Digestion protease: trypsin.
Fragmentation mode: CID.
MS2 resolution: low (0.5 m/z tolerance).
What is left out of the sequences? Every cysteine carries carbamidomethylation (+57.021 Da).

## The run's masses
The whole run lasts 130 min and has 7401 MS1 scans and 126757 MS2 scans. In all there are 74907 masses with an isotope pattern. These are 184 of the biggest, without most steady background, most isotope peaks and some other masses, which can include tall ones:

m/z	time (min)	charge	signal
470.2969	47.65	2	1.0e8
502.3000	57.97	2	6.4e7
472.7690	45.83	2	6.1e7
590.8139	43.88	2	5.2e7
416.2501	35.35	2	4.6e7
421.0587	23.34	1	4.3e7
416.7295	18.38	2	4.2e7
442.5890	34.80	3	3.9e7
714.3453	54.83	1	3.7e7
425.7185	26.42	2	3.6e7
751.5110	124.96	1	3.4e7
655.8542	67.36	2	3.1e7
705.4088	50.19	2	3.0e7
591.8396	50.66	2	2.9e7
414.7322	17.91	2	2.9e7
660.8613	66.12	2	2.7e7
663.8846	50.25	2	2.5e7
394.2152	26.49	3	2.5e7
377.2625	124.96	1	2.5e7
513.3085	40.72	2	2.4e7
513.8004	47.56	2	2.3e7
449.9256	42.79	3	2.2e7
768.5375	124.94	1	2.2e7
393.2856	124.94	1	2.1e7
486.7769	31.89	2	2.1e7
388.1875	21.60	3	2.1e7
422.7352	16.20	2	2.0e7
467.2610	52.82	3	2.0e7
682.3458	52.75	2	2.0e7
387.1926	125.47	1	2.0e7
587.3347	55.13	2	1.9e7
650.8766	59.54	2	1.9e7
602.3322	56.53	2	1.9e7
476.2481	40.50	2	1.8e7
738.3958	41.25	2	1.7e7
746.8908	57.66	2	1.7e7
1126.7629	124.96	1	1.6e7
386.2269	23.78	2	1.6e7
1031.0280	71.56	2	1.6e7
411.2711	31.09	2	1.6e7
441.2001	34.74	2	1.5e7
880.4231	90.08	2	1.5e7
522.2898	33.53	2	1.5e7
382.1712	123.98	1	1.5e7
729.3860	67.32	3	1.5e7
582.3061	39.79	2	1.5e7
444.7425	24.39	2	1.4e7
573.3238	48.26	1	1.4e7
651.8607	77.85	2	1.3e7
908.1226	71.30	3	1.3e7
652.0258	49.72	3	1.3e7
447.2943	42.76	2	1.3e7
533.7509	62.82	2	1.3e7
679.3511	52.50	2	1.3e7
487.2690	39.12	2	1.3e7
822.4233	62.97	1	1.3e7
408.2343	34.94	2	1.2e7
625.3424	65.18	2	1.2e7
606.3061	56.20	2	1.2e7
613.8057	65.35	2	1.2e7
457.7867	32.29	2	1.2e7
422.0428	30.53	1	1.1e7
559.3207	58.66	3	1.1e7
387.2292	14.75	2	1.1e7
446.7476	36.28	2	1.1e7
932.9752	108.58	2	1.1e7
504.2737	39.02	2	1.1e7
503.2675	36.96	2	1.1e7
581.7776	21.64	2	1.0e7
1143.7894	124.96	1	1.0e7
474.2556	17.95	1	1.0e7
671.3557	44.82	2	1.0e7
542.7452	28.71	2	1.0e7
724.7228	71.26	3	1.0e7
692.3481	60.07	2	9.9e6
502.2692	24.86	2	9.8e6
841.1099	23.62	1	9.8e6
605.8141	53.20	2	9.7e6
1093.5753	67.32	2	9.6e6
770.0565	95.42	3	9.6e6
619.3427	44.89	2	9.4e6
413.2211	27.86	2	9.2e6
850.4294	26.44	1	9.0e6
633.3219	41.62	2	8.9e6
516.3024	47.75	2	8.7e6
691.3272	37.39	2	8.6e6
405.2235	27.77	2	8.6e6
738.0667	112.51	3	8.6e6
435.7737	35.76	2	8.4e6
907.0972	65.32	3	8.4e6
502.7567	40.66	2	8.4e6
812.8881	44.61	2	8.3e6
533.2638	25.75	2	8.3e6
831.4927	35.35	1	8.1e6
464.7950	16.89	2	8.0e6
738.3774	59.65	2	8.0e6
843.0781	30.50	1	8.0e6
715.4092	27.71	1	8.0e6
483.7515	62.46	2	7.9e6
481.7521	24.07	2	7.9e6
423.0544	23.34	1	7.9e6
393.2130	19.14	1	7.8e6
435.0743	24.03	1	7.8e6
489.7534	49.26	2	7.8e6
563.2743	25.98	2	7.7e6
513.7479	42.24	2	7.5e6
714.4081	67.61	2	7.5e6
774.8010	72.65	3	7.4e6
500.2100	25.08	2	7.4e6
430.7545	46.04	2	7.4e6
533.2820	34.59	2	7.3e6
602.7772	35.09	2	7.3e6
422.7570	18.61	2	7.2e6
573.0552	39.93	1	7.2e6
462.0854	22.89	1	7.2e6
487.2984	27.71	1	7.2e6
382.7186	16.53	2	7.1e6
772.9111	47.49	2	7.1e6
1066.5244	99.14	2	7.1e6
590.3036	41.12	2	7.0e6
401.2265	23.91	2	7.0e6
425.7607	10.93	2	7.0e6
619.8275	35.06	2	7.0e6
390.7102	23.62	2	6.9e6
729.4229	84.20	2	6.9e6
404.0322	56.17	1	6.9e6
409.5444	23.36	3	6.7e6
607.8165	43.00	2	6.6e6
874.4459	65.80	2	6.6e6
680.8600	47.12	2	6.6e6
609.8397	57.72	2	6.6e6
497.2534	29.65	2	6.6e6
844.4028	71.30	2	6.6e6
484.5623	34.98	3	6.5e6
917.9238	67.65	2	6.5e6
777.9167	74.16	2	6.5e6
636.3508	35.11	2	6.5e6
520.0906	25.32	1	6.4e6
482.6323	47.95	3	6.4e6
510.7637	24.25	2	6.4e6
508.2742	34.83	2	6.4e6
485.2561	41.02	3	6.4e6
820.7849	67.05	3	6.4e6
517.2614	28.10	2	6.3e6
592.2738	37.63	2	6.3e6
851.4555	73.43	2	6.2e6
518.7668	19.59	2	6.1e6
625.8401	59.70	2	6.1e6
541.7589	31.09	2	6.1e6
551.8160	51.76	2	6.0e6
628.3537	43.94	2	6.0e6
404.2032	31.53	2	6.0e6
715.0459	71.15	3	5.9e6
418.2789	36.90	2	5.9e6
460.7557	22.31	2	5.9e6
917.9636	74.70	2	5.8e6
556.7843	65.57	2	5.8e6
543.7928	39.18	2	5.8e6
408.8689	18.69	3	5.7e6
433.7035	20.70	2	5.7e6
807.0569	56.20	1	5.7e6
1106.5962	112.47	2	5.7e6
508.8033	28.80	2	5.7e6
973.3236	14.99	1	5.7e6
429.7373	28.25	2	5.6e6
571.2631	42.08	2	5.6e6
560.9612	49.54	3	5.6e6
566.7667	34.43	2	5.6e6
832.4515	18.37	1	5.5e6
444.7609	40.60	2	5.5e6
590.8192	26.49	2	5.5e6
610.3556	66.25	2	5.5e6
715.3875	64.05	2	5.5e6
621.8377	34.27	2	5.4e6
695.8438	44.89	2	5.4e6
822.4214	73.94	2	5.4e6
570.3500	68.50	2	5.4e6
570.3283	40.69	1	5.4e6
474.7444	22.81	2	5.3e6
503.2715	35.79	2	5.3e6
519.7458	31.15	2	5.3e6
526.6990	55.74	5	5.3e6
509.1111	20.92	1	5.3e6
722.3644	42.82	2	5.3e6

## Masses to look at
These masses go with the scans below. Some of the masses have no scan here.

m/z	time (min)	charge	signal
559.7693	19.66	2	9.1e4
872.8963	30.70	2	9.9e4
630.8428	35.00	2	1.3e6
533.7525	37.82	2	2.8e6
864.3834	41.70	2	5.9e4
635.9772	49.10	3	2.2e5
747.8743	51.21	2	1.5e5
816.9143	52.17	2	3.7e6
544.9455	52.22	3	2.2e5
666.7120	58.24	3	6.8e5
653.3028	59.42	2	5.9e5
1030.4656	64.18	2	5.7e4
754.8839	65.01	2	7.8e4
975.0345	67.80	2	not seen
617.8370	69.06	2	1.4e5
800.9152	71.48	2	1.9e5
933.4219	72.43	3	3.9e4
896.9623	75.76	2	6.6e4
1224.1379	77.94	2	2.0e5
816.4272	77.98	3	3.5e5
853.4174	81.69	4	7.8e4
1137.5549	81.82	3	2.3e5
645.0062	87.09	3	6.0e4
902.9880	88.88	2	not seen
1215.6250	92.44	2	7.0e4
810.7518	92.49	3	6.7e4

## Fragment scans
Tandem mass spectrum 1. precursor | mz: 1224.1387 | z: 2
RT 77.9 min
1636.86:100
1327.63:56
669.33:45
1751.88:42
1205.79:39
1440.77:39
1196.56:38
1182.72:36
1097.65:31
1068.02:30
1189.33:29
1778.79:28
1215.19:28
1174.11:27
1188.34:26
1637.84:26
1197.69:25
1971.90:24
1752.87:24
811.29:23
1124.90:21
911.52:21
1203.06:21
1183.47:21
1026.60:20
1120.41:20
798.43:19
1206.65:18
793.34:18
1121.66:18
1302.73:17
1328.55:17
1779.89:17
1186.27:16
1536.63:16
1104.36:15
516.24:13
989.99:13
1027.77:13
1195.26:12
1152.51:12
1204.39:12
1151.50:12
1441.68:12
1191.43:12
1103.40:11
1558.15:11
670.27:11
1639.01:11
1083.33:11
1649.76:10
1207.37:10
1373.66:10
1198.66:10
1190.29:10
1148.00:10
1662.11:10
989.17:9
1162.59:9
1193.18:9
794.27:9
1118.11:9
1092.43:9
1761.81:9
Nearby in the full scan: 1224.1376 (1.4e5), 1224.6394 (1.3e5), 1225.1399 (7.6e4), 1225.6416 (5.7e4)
First choice: QALYGYDPVLTEADLEPNIVVK (firm, 99%)
Marked peaks: 669.33 = y6; 798.43 = y7 +E; 911.52 = y8 +L; 1026.60 = y9 +D; 1097.65 = y10 +A; 1327.63 = y12 +TE; 1440.77 = y13 +L; 1636.86 = y15 +PV; 1751.88 = y16 +D; 1068.02 = y19 2+ +YGY; 811.29 = b7; 1120.41 = b10 +PVL; 1536.63 = b14; 1649.76 = b15 +L; 1778.79 = b16 +E; 516.24 = b5-NH3; 793.34 = b7-H2O; 1103.40 = b10-NH3; 1761.81 = b16-NH3; 1092.43 = a10; 1971.90 = y18 or b18-H2O; 1215.19 = prec-H2O 2+; 670.27 = y6 isotope; 1027.77 = y9 isotope; 1328.55 = y12 isotope; 1441.68 = y13 isotope; 1637.84 = y15 isotope; 1752.87 = y16 isotope; 1779.89 = b16 isotope

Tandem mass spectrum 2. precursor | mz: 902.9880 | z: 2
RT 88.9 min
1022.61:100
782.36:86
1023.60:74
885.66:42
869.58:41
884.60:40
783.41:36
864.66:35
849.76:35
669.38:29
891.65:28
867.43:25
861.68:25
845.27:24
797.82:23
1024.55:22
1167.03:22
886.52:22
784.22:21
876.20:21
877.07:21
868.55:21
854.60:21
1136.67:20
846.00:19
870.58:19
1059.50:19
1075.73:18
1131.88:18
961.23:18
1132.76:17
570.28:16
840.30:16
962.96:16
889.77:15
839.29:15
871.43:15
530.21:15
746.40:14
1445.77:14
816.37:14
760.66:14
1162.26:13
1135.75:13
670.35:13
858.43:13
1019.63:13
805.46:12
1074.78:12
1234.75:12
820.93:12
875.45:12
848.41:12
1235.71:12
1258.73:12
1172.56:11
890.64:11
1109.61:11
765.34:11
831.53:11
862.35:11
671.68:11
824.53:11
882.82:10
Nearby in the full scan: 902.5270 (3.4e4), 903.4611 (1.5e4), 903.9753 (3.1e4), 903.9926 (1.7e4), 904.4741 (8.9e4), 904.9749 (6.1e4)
First choice: VDFASILDVDSLGINVK (fair, 80%); or SLLEARLSSVAKNCTR (speculative, 5%)
Marked peaks, taking the likeliest candidate: 530.21 = y5; 845.27 = y8 +DSL; 1059.50 = y10 +DV; 1172.56 = y11 +L; 746.40 = b7; 1075.73 = b10 +DVD; 1445.77 = b14

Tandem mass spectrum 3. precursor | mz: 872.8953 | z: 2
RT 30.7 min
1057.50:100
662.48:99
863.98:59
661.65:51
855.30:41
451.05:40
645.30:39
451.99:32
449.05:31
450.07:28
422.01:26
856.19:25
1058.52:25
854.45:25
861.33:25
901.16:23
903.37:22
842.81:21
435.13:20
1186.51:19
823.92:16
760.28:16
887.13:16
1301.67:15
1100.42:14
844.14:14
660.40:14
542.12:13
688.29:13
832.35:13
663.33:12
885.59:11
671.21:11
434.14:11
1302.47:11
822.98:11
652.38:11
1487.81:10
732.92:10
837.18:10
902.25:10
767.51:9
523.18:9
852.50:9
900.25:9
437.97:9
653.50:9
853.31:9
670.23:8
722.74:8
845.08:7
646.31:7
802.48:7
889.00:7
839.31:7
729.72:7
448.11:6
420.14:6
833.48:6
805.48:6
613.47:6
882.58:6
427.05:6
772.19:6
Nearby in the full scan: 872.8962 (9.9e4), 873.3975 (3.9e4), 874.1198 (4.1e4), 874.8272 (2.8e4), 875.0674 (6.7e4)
First choice: QESVDEPVTDPQSGEK (firm, 99%)
Marked peaks: 420.14 = y4; 645.30 = y6 +PQ; 760.28 = y7 +D; 861.33 = y8 +T; 1057.50 = y10 +PV; 1186.51 = y11 +E; 1301.67 = y12 +D; 688.29 = b6; 1100.42 = b10; 427.05 = b4-NH3; 542.12 = b5-NH3; 670.23 = b6-H2O; 671.21 = b6-NH3; 863.98 = prec-H2O 2+; 646.31 = y6 isotope; 1058.52 = y10 isotope; 1302.47 = y12 isotope

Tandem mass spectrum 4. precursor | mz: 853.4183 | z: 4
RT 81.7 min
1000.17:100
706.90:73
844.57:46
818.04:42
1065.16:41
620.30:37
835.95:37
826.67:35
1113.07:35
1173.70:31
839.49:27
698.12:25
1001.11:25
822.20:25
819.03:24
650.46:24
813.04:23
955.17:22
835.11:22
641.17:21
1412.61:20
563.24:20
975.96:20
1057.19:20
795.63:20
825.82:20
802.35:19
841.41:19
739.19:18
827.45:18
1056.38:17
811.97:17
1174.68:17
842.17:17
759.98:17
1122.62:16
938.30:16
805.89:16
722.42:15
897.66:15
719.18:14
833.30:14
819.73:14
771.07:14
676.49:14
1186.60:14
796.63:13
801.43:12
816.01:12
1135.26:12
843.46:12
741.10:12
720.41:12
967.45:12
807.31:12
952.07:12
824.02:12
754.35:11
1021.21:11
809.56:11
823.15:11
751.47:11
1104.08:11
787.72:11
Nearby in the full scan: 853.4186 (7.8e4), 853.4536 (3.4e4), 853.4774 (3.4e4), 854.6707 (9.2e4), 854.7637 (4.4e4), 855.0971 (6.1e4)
First choice: ACTALGDHGEESALPTLWDSLPSIAVVGGQSSGK (good, 90%)
Marked peaks: 563.24 = y6; 620.30 = y7 +G; 1186.60 = y13; 751.47 = y16 2+ +DSL; 844.57 = y17 2+ +W; 1000.17 = y20 2+ +PTL; 1412.61 = b14; 706.90 = b14 2+; 805.89 = b16 2+ +PT; 1113.07 = b21 2+; 801.43 = y9-NH3; 650.46 = b13 2+ or y14 2+; 1056.38 = b20 2+ or y21 2+

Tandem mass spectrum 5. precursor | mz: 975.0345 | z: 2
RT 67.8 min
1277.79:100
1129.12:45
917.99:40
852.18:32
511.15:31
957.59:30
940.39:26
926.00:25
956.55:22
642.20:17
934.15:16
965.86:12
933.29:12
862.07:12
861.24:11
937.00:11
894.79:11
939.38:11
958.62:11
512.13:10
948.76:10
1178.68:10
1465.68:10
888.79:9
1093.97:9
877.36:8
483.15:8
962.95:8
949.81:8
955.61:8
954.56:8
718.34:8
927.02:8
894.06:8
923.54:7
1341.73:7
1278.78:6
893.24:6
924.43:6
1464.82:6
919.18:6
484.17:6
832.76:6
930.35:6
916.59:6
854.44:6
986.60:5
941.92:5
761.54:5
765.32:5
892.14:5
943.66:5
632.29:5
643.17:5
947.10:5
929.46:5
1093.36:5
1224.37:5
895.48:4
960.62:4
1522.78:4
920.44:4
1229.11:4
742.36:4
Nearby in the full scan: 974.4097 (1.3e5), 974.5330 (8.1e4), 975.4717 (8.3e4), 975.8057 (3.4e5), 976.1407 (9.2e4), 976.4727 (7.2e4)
First choice: ILLSGPSGSEIYQETLIK selected as M+1 (tentative, 45%)
Marked peaks: 1464.82 = y13; 761.54 = y14 2+ +G; 917.99 = y17 2+ +LLS; 877.36 = y7-NH3; 923.54 = b10-H2O; 965.86 = prec-H2O 2+

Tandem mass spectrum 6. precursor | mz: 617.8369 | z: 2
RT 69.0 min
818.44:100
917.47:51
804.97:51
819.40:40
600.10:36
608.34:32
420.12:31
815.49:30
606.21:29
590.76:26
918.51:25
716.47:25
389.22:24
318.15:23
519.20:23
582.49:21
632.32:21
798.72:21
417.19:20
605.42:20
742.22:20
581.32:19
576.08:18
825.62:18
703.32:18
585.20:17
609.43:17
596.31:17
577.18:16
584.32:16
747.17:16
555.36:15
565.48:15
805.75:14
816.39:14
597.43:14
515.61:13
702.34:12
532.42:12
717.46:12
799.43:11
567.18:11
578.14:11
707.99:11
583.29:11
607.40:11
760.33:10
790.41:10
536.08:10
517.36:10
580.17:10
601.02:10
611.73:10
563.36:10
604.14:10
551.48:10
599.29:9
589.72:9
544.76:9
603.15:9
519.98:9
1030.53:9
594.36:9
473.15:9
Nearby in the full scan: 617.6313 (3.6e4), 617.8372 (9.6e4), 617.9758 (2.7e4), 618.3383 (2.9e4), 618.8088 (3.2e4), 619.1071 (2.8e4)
First choice: FGLVDAIVSADK (firm, 99%)
Marked peaks: 420.12 = y4; 519.20 = y5 +V; 632.32 = y6 +I; 703.32 = y7 +A; 818.44 = y8 +D; 917.47 = y9 +V; 1030.53 = y10 +L; 318.15 = b3 +FGL; 417.19 = b4 +V; 815.49 = b8; 389.22 = a4; 608.34 = prec-H2O 2+; 816.39 = b8 isotope; 819.40 = y8 isotope; 918.51 = y9 isotope

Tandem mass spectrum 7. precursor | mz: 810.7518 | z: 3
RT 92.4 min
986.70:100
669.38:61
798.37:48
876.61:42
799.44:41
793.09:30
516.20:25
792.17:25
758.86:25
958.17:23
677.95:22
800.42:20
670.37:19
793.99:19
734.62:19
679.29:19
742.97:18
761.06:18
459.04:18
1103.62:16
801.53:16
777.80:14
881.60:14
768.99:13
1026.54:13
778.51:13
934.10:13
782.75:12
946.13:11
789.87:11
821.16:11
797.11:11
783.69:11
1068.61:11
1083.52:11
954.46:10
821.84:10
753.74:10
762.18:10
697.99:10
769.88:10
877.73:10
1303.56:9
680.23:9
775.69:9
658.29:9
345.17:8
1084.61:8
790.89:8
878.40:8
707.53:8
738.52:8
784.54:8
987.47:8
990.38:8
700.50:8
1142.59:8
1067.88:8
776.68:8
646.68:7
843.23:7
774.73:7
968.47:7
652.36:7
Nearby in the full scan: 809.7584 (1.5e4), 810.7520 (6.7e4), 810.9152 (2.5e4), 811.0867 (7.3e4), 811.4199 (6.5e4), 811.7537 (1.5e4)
Against scan 1, this peptide measures about 17.03 Da lighter. The peaks in common include scan 1's y6, y7, y9 and y19 2+. Moved by the same mass: scan 1's b10 to 1103.62.
First choice: (pyro)-QALYGYDPVLTEADLEPNIVVK (firm, 99%)
Marked peaks: 345.17 = y3 +VVK; 669.38 = y6 +PNI; 798.37 = y7 +E; 1026.54 = y9 +DL; 876.61 = y16 2+; 958.17 = y17 2+ +Y; 986.70 = y18 2+ +G; 1067.88 = y19 2+ +Y; 459.04 = b4; 516.20 = b5 +G; 679.29 = b6 +Y; 990.38 = b9 +DPV; 1103.62 = b10 +L; 881.60 = b16 2+; 1142.59 = b21 2+; 652.36 = y6-NH3; 658.29 = b12-H2O 2+; 670.37 = y6 isotope; 680.23 = b6 isotope

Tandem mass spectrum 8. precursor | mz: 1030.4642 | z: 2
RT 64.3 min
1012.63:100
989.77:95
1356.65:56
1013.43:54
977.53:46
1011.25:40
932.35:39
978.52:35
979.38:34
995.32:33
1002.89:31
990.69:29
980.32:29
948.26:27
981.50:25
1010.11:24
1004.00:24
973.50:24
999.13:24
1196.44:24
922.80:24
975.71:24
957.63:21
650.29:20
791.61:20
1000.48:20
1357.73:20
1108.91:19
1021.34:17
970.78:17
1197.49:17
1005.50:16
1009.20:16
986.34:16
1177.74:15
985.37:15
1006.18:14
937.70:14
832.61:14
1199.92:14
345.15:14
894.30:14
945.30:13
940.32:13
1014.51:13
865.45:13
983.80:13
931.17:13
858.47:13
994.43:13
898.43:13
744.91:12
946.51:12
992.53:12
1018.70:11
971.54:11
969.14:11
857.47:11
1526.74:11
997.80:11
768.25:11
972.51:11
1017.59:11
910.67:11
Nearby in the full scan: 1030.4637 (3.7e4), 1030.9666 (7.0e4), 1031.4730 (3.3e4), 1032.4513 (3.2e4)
First choice: NTGSSSGICGINMMASFPTK (good, 90%)
Marked peaks: 345.15 = y3 +PTK; 650.29 = y6 +ASF; 1196.44 = y11; 1356.65 = y12 +C; 1526.74 = y14 +GI; 922.80 = y18 2+; 973.50 = y19 2+ +T; 894.30 = y8-H2O or y17 2+; 1021.34 = prec-H2O 2+; 1197.49 = y11 isotope; 1357.73 = y12 isotope

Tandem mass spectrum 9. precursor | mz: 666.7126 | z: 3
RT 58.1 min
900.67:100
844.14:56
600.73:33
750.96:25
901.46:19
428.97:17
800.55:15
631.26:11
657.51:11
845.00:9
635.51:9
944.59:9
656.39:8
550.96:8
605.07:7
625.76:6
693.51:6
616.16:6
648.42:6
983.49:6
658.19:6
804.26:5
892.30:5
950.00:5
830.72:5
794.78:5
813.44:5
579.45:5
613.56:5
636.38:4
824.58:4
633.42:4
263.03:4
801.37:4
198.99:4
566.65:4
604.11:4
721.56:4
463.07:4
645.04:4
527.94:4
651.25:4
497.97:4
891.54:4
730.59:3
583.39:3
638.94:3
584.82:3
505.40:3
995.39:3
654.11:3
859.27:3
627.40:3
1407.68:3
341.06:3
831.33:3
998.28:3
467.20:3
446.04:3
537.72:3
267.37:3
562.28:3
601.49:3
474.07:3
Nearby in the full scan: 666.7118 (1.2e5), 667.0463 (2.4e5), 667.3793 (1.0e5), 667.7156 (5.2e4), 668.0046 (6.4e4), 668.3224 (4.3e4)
First choice: VVISVDDGIRPGTTLSGLAK (firm, 99%)
Marked peaks: 944.59 = y10; 550.96 = y11 2+ +R; 693.51 = y14 2+ +DGI; 750.96 = y15 2+ +D; 800.55 = y16 2+ +V; 844.14 = y17 2+ +S; 900.67 = y18 2+ +I; 600.73 = y18 3+; 950.00 = y19 2+ +V; 605.07 = b12 2+

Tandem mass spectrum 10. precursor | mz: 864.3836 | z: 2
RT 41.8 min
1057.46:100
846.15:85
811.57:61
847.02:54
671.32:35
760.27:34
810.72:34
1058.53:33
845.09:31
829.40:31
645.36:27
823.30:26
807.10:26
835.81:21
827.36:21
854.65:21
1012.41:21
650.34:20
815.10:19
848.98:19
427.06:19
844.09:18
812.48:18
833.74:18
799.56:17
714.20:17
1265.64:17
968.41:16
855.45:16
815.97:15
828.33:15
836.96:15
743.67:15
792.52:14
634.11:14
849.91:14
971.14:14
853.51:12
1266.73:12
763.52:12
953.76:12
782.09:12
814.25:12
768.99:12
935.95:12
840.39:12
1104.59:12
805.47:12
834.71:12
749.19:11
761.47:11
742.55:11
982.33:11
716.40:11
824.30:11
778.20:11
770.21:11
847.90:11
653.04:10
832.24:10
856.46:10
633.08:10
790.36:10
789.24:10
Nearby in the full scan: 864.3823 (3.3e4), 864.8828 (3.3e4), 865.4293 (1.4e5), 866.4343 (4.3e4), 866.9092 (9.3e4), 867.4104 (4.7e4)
Against scan 3, this peptide measures about 17.02 Da lighter. The peaks in common include scan 3's y6, y7 and y10. Shifted by that mass: that scan's b6 to 671.32.
First choice: (pyro)-QESVDEPVTDPQSGEK (good, 90%)
Marked peaks: 645.36 = y6; 760.27 = y7 +D; 1057.46 = y10 +PVT; 427.06 = b4; 671.32 = b6 +DE; 968.41 = b9 +PVT; 1058.53 = y10 isotope

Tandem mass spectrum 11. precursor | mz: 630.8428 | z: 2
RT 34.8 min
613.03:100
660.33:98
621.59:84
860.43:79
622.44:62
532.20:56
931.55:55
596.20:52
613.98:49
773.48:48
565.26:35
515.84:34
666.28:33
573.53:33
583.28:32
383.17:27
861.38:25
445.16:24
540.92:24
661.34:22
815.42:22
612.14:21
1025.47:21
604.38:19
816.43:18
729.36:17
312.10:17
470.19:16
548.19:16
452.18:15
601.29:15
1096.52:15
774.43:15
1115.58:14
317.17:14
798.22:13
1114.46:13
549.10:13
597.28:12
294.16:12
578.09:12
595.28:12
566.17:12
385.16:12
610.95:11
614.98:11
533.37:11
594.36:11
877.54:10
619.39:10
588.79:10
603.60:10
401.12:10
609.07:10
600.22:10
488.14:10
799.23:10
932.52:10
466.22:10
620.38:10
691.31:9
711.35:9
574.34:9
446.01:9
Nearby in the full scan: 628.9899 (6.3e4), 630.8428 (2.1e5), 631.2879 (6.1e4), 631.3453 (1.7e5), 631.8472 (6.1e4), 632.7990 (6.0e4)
First choice: ETVASIQSQVAK (firm, 99%)
Marked peaks: 317.17 = y3 +VAK; 445.16 = y4 +Q; 532.20 = y5 +S; 660.33 = y6 +Q; 773.48 = y7 +I; 860.43 = y8 +S; 931.55 = y9 +A; 466.22 = y9 2+; 515.84 = y10 2+ +V; 401.12 = b4; 488.14 = b5 +S; 601.29 = b6 +I; 729.36 = b7 +Q; 1114.46 = b11; 312.10 = b3-H2O; 383.17 = b4-H2O; 470.19 = b5-H2O; 583.28 = b6-H2O; 711.35 = b7-H2O; 1025.47 = b10-H2O; 1096.52 = b11-H2O; 621.59 = prec-H2O 2+; 446.01 = y4 isotope; 533.37 = y5 isotope; 661.34 = y6 isotope; 774.43 = y7 isotope; 861.38 = y8 isotope; 932.52 = y9 isotope

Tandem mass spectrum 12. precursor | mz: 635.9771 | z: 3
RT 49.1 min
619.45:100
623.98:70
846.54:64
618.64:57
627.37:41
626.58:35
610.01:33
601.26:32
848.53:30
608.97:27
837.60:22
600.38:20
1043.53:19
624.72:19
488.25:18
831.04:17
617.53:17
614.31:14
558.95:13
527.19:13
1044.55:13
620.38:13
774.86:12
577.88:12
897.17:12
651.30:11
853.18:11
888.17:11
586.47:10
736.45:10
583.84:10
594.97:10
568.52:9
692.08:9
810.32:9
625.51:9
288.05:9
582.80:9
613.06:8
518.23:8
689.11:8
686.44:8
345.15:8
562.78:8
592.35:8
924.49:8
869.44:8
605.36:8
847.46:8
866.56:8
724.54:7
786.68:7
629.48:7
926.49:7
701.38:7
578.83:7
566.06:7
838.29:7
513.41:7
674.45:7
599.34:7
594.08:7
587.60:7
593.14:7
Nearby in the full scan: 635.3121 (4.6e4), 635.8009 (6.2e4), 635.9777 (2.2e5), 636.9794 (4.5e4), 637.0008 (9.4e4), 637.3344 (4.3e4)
First choice: LTDEASDHIATTYAELR (firm, 99%)
Marked peaks: 288.05 = y2 +LR; 488.25 = y4 +AE; 651.30 = y5 +Y; 924.49 = y8 +ATT; 689.11 = y12 2+; 724.54 = y13 2+ +A; 846.54 = y15 2+ +DE; 897.17 = y16 2+ +T; 869.44 = b8; 527.19 = b10 2+ +IA; 577.88 = b11 2+ +T; 810.32 = b15 2+; 866.56 = b16 2+ +L; 599.34 = b6-H2O; 518.23 = b10-H2O 2+; 619.45 = b12-H2O 2+; 736.45 = b14-H2O 2+

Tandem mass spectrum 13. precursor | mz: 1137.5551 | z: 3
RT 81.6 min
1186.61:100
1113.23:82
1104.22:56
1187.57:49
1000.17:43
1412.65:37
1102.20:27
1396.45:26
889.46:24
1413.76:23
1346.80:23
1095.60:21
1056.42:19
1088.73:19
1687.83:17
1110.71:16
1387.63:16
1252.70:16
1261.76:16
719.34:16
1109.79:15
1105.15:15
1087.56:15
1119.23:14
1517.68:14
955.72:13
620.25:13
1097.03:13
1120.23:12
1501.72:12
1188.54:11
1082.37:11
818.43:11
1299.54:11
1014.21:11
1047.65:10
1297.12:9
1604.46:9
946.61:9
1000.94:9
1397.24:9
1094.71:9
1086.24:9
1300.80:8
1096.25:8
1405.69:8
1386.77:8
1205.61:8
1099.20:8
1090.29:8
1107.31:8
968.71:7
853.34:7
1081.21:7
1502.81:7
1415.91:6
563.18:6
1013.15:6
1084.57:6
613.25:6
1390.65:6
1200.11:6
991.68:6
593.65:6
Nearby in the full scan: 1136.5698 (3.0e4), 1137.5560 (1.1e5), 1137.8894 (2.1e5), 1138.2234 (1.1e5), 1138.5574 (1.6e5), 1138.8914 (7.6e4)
Same neutral mass as scan 4, at another charge and at about the same time. Shared peaks include that scan's b14, b21 2+, y6, y7, y13 and y20 2+.
First choice: ACTALGDHGEESALPTLWDSLPSIAVVGGQSSGK (good, 90%)
Marked peaks: 563.18 = y6; 620.25 = y7 +G; 719.34 = y8 +V; 818.43 = y9 +V; 889.46 = y10 +A; 1186.61 = y13 +PSI; 1386.77 = y15 +SL; 1501.72 = y16 +D; 1687.83 = y17 +W; 1000.17 = y20 2+ +PTL; 1200.11 = y24 2+; 1299.54 = b13; 1412.65 = b14 +L; 955.72 = b18 2+; 1013.15 = b19 2+ +D; 1113.23 = b21 2+ +SL; 1261.76 = b24 2+ +PSI; 1297.12 = b25 2+ +A; 1346.80 = b26 2+ +V; 1396.45 = b27 2+ +V; 1517.68 = b30 2+ +GGQ; 1604.46 = b32 2+ +SS; 853.34 = b17-H2O 2+; 1104.22 = b21-H2O 2+; 1252.70 = b24-H2O 2+; 1415.91 = b28-H2O 2+; 946.61 = b18-H2O 2+ or y28 3+; 1047.65 = b20-H2O 2+ or y21-H2O 2+; 1056.42 = b20 2+ or y21 2+; 1187.57 = y13 isotope; 1413.76 = b14 isotope; 1502.81 = y16 isotope

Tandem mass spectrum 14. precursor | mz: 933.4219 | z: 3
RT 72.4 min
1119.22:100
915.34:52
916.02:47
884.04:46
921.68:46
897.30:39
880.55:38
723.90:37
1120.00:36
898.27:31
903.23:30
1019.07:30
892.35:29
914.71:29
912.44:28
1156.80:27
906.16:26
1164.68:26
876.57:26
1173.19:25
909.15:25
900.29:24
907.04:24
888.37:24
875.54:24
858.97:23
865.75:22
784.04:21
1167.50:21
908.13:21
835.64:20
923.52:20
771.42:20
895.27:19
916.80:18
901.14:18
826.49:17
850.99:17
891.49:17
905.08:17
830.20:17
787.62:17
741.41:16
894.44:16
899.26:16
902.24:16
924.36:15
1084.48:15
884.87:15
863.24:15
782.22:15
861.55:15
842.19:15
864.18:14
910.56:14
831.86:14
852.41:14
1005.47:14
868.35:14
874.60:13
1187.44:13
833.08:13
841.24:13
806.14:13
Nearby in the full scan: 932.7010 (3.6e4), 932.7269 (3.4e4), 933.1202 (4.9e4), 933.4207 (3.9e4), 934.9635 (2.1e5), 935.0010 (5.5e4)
First choice: SDMNIAENIQDNHYFFSPDSPLSR selected as M+1 (tentative, 45%)
Marked peaks: 771.42 = y7; 1005.47 = y9 +FS; 784.04 = y13 2+; 1019.07 = y17 2+; 1119.22 = y19 2+ +AE; 897.30 = b15 2+

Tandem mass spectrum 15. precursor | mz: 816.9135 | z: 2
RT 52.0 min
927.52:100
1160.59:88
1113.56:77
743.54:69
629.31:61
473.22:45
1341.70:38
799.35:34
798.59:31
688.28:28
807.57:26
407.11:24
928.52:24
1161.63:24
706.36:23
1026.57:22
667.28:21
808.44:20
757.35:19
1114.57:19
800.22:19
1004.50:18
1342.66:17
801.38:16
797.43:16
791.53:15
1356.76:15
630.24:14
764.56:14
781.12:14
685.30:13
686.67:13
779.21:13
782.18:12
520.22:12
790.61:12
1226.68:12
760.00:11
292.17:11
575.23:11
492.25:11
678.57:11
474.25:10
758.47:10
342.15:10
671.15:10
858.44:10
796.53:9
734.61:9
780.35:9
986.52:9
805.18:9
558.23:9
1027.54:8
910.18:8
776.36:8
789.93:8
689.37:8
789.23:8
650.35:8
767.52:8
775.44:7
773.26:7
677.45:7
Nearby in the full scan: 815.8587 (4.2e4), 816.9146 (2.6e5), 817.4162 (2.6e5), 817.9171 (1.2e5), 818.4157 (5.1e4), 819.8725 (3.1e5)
First choice: YQDISVLGQRPVEE (firm, 99%)
Marked peaks: 473.22 = y4; 629.31 = y5 +R; 757.35 = y6 +Q; 927.52 = y8 +LG; 1026.57 = y9 +V; 1113.56 = y10 +S; 1226.68 = y11 +I; 1341.70 = y12 +D; 292.17 = b2 +YQ; 407.11 = b3 +D; 520.22 = b4 +I; 706.36 = b6 +SV; 1004.50 = b9 +LGQ; 1160.59 = b10 +R; 1356.76 = b12 +PV; 743.54 = b13 2+ +E; 688.28 = b6-H2O; 858.44 = b8-H2O; 986.52 = b9-H2O; 492.25 = a4; 474.25 = y4 isotope; 630.24 = y5 isotope; 758.47 = y6 isotope; 928.52 = y8 isotope; 1027.54 = y9 isotope; 1114.57 = y10 isotope; 1161.63 = b10 isotope; 1342.66 = y12 isotope

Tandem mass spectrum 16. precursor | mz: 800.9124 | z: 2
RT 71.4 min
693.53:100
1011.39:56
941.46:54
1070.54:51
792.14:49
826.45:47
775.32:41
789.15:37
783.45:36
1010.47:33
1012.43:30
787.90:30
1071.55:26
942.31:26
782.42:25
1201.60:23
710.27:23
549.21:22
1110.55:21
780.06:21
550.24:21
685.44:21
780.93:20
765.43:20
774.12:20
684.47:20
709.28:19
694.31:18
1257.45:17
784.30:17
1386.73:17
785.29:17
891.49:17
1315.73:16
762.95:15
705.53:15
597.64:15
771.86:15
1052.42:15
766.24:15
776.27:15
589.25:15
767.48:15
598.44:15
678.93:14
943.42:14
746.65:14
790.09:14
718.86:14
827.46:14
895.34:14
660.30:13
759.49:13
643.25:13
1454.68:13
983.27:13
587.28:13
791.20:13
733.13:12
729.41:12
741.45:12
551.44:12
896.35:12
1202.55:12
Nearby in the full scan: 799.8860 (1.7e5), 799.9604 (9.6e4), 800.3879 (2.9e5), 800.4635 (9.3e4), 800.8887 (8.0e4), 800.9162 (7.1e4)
First choice: TLANMEDPINEILK (firm, 99%)
Marked peaks: 729.41 = y6; 826.45 = y7 +P; 941.46 = y8 +D; 1070.54 = y9 +E; 1201.60 = y10 +M; 1315.73 = y11 +N; 1386.73 = y12 +A; 660.30 = b6; 775.32 = b7 +D; 1454.68 = b13; 643.25 = b6-NH3; 792.14 = prec-H2O 2+; 776.27 = b7 isotope; 827.46 = y7 isotope; 942.31 = y8 isotope; 1071.55 = y9 isotope; 1202.55 = y10 isotope

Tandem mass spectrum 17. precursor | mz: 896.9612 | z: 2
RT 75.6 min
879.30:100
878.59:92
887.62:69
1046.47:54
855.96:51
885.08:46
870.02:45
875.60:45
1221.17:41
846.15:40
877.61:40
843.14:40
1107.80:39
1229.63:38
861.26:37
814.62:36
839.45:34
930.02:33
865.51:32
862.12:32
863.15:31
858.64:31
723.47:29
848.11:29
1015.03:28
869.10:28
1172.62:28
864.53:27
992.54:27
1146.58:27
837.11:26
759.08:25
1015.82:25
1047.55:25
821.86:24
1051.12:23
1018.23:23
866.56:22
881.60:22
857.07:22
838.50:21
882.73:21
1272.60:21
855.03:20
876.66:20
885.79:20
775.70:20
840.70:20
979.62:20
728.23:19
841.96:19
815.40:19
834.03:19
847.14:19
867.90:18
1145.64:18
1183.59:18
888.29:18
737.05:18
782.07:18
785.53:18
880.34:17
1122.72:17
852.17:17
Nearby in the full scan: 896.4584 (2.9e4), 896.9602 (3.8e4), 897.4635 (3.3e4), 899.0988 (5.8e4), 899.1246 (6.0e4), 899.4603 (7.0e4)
First choice: GFSINGAVGEDVVAELSK selected as M+1 (fair, 65%)
Marked peaks: 1046.47 = y10; 1145.64 = y11 +V; 1146.58 = b12; 887.62 = prec-H2O 2+

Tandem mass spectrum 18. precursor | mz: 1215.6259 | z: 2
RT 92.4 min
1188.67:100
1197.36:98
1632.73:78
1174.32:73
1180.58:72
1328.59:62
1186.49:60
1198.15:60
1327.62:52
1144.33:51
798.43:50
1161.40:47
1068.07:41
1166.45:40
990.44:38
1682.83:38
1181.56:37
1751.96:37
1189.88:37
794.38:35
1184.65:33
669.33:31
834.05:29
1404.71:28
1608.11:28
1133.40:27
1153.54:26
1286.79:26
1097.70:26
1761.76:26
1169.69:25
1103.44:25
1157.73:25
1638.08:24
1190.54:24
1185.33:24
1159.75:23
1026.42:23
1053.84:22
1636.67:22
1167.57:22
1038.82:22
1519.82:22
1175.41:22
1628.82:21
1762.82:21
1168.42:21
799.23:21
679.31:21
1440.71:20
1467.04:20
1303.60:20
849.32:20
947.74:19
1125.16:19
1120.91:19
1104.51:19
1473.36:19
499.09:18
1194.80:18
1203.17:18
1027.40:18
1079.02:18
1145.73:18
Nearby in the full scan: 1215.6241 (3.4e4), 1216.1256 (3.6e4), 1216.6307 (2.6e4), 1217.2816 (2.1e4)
Same neutral mass as scan 7, at another charge and at about the same time. The peaks in common include scan 7's b6, b9, b10, y6, y7, y9 and y19 2+.
First choice: (pyro)-QALYGYDPVLTEADLEPNIVVK (firm, 99%)
Marked peaks: 669.33 = y6; 798.43 = y7 +E; 1026.42 = y9 +DL; 1097.70 = y10 +A; 1327.62 = y12 +TE; 1440.71 = y13 +L; 1636.67 = y15 +PV; 1751.96 = y16 +D; 1068.07 = y19 2+ +YGY; 679.31 = b6; 794.38 = b7 +D; 990.44 = b9 +PV; 1103.44 = b10 +L; 1404.71 = b13 +TEA; 1519.82 = b14 +D; 1632.73 = b15 +L; 1761.76 = b16 +E; 499.09 = b5-NH3; 1186.49 = b11-H2O; 799.23 = y7 isotope; 1027.40 = y9 isotope; 1104.51 = b10 isotope; 1762.82 = b16 isotope

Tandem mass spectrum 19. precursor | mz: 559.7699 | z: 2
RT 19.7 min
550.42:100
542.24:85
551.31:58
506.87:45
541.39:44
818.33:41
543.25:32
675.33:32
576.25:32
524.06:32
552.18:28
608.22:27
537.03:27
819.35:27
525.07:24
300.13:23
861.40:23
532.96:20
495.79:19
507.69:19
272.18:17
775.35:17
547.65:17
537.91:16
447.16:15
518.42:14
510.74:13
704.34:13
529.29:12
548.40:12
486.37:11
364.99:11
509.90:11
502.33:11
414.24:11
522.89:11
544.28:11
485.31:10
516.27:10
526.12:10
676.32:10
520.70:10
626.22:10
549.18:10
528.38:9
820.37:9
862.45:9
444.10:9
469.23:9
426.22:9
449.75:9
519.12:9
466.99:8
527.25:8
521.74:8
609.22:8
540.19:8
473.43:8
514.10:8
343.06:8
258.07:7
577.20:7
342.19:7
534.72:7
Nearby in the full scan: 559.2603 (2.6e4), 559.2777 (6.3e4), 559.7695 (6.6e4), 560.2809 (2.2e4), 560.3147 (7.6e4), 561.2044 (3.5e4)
First choice: AGEGEVESAAAK (firm, 99%)
Marked peaks: 447.16 = y5; 576.25 = y6 +E; 675.33 = y7 +V; 861.40 = y9 +GE; 495.79 = y10 2+ +E; 258.07 = b3 +AGE; 444.10 = b5 +GE; 342.19 = y4-H2O; 343.06 = y4-NH3; 426.22 = b5-H2O; 550.42 = prec-H2O 2+; 577.20 = y6 isotope; 676.32 = y7 isotope; 862.45 = y9 isotope

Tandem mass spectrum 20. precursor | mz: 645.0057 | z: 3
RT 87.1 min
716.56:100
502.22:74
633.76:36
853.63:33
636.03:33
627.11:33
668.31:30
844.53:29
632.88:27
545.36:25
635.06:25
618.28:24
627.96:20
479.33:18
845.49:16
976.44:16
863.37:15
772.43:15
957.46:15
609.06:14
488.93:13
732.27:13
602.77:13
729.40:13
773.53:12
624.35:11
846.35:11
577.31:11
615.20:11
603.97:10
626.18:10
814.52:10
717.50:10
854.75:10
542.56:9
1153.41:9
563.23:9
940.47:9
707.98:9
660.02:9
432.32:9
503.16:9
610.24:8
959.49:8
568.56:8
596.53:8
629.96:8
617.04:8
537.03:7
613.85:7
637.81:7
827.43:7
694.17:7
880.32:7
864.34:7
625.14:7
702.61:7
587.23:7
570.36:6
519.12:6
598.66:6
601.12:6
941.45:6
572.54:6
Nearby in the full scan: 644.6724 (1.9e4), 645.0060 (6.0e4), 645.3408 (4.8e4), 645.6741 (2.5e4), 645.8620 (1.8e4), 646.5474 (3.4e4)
First choice: NLYQVNMILDNLPVMR (firm, 99%)
Marked peaks: 502.22 = y4; 615.20 = y5 +L; 729.40 = y6 +N; 957.46 = y8 +LD; 479.33 = y8 2+; 707.98 = y12 2+; 853.63 = y14 2+ +YQ; 519.12 = b4; 618.28 = b5 +V; 732.27 = b6 +N; 863.37 = b7 +M; 976.44 = b8 +I; 488.93 = b8 2+; 545.36 = b9 2+ +L; 602.77 = b10 2+ +D; 660.02 = b11 2+ +N; 716.56 = b12 2+ +L; 814.52 = b14 2+ +PV; 827.43 = y7-NH3; 940.47 = y8-NH3; 844.53 = y7 or y14-H2O 2+; 503.16 = y4 isotope; 864.34 = b7 isotope; 941.45 = y8-NH3 isotope

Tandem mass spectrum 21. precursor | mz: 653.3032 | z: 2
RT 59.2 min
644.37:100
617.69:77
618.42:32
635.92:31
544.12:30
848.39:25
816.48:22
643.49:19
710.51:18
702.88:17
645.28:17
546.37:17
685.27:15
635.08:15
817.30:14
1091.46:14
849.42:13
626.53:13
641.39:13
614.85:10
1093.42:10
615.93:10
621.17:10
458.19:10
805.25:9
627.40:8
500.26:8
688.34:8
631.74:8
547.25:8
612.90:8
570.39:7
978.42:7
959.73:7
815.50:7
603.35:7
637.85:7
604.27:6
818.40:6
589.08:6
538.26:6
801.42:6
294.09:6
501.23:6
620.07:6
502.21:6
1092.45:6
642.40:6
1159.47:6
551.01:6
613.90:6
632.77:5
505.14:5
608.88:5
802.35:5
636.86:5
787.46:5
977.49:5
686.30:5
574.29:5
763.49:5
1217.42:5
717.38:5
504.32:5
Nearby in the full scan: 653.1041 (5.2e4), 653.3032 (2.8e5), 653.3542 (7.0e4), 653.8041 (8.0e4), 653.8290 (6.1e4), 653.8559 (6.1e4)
First choice: VDNEYDYLFK (firm, 99%)
Marked peaks: 294.09 = y2 +FK; 570.39 = y4 +YL; 685.27 = y5 +D; 848.39 = y6 +Y; 977.49 = y7 +E; 1091.46 = y8 +N; 546.37 = y8 2+; 458.19 = b4; 621.17 = b5 +Y; 1159.47 = b9; 603.35 = b5-H2O; 644.37 = prec-H2O 2+; 686.30 = y5 isotope; 849.42 = y6 isotope; 1092.45 = y8 isotope

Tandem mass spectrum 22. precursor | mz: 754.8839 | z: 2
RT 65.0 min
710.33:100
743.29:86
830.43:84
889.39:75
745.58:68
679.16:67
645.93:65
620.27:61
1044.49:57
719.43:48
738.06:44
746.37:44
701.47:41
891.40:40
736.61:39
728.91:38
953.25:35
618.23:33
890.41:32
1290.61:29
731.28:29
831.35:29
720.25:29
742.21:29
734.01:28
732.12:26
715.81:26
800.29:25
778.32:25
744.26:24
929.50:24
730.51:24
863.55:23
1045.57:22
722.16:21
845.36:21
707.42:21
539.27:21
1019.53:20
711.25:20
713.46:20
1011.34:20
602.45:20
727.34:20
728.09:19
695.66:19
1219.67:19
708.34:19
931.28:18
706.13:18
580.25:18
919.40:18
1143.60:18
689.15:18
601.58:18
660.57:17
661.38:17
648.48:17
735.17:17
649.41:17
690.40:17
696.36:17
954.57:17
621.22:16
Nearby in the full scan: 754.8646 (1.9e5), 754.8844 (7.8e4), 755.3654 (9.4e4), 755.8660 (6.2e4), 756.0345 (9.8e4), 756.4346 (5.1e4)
First choice: FAFVDVSPEELQK (firm, 99%)
Marked peaks: 743.29 = y6; 830.43 = y7 +S; 929.50 = y8 +V; 1044.49 = y9 +D; 1143.60 = y10 +V; 1290.61 = y11 +F; 645.93 = y11 2+; 580.25 = b5; 679.16 = b6 +V; 863.55 = b8 +SP; 845.36 = b8-H2O; 745.58 = prec-H2O 2+; 744.26 = y6 isotope; 831.35 = y7 isotope; 1045.57 = y9 isotope

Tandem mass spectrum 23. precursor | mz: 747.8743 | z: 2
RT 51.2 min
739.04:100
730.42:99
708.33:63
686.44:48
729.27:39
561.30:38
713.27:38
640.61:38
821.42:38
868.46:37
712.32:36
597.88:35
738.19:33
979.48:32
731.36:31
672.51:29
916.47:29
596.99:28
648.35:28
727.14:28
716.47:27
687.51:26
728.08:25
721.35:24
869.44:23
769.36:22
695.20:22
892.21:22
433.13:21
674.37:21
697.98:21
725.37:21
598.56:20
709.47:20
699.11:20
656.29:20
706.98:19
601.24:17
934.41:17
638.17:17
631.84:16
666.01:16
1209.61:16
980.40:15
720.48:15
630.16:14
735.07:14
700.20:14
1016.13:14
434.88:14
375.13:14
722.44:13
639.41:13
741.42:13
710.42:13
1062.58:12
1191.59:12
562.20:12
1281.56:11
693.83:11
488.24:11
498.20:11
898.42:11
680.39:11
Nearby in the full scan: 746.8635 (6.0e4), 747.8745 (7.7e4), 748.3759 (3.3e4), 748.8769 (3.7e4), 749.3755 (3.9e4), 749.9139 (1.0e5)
First choice: TLATESALFQEER (firm, 99%)
Marked peaks: 433.13 = y3 +EER; 561.30 = y4 +Q; 708.33 = y5 +F; 821.42 = y6 +L; 979.48 = y8 +SA; 1209.61 = y10 +TE; 674.37 = b7; 934.41 = b9 +LF; 1062.58 = b10 +Q; 1191.59 = b11 +E; 498.20 = b5-H2O; 656.29 = b7-H2O; 769.36 = b8-H2O; 916.47 = b9-H2O; 488.24 = a5; 739.04 = prec-H2O 2+; 562.20 = y4 isotope; 709.47 = y5 isotope; 980.40 = y8 isotope

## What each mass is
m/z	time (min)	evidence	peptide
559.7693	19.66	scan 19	AGEGEVESAAAK
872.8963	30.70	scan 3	QESVDEPVTDPQSGEK
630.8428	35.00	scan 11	ETVASIQSQVAK
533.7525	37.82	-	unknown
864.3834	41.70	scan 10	(pyro)-QESVDEPVTDPQSGEK
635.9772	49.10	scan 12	LTDEASDHIATTYAELR
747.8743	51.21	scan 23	TLATESALFQEER
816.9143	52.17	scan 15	YQDISVLGQRPVEE
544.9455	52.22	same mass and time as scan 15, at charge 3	YQDISVLGQRPVEE
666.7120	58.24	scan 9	VVISVDDGIRPGTTLSGLAK
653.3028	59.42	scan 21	VDNEYDYLFK
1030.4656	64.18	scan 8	NTGSSSGICGINMMASFPTK
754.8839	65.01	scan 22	FAFVDVSPEELQK
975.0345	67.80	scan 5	ILLSGPSGSEIYQETLIK selected as M+1 (only a guess)
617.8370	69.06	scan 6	FGLVDAIVSADK
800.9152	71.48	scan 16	TLANMEDPINEILK
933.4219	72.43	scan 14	SDMNIAENIQDNHYFFSPDSPLSR selected as M+1 (only a guess)
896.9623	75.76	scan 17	GFSINGAVGEDVVAELSK selected as M+1 (uncertain)
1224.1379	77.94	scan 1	QALYGYDPVLTEADLEPNIVVK
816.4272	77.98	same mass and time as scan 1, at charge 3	QALYGYDPVLTEADLEPNIVVK
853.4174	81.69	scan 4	ACTALGDHGEESALPTLWDSLPSIAVVGGQSSGK
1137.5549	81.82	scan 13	ACTALGDHGEESALPTLWDSLPSIAVVGGQSSGK
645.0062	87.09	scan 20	NLYQVNMILDNLPVMR
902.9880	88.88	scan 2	VDFASILDVDSLGINVK (uncertain)
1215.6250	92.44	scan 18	(pyro)-QALYGYDPVLTEADLEPNIVVK
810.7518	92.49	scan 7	(pyro)-QALYGYDPVLTEADLEPNIVVK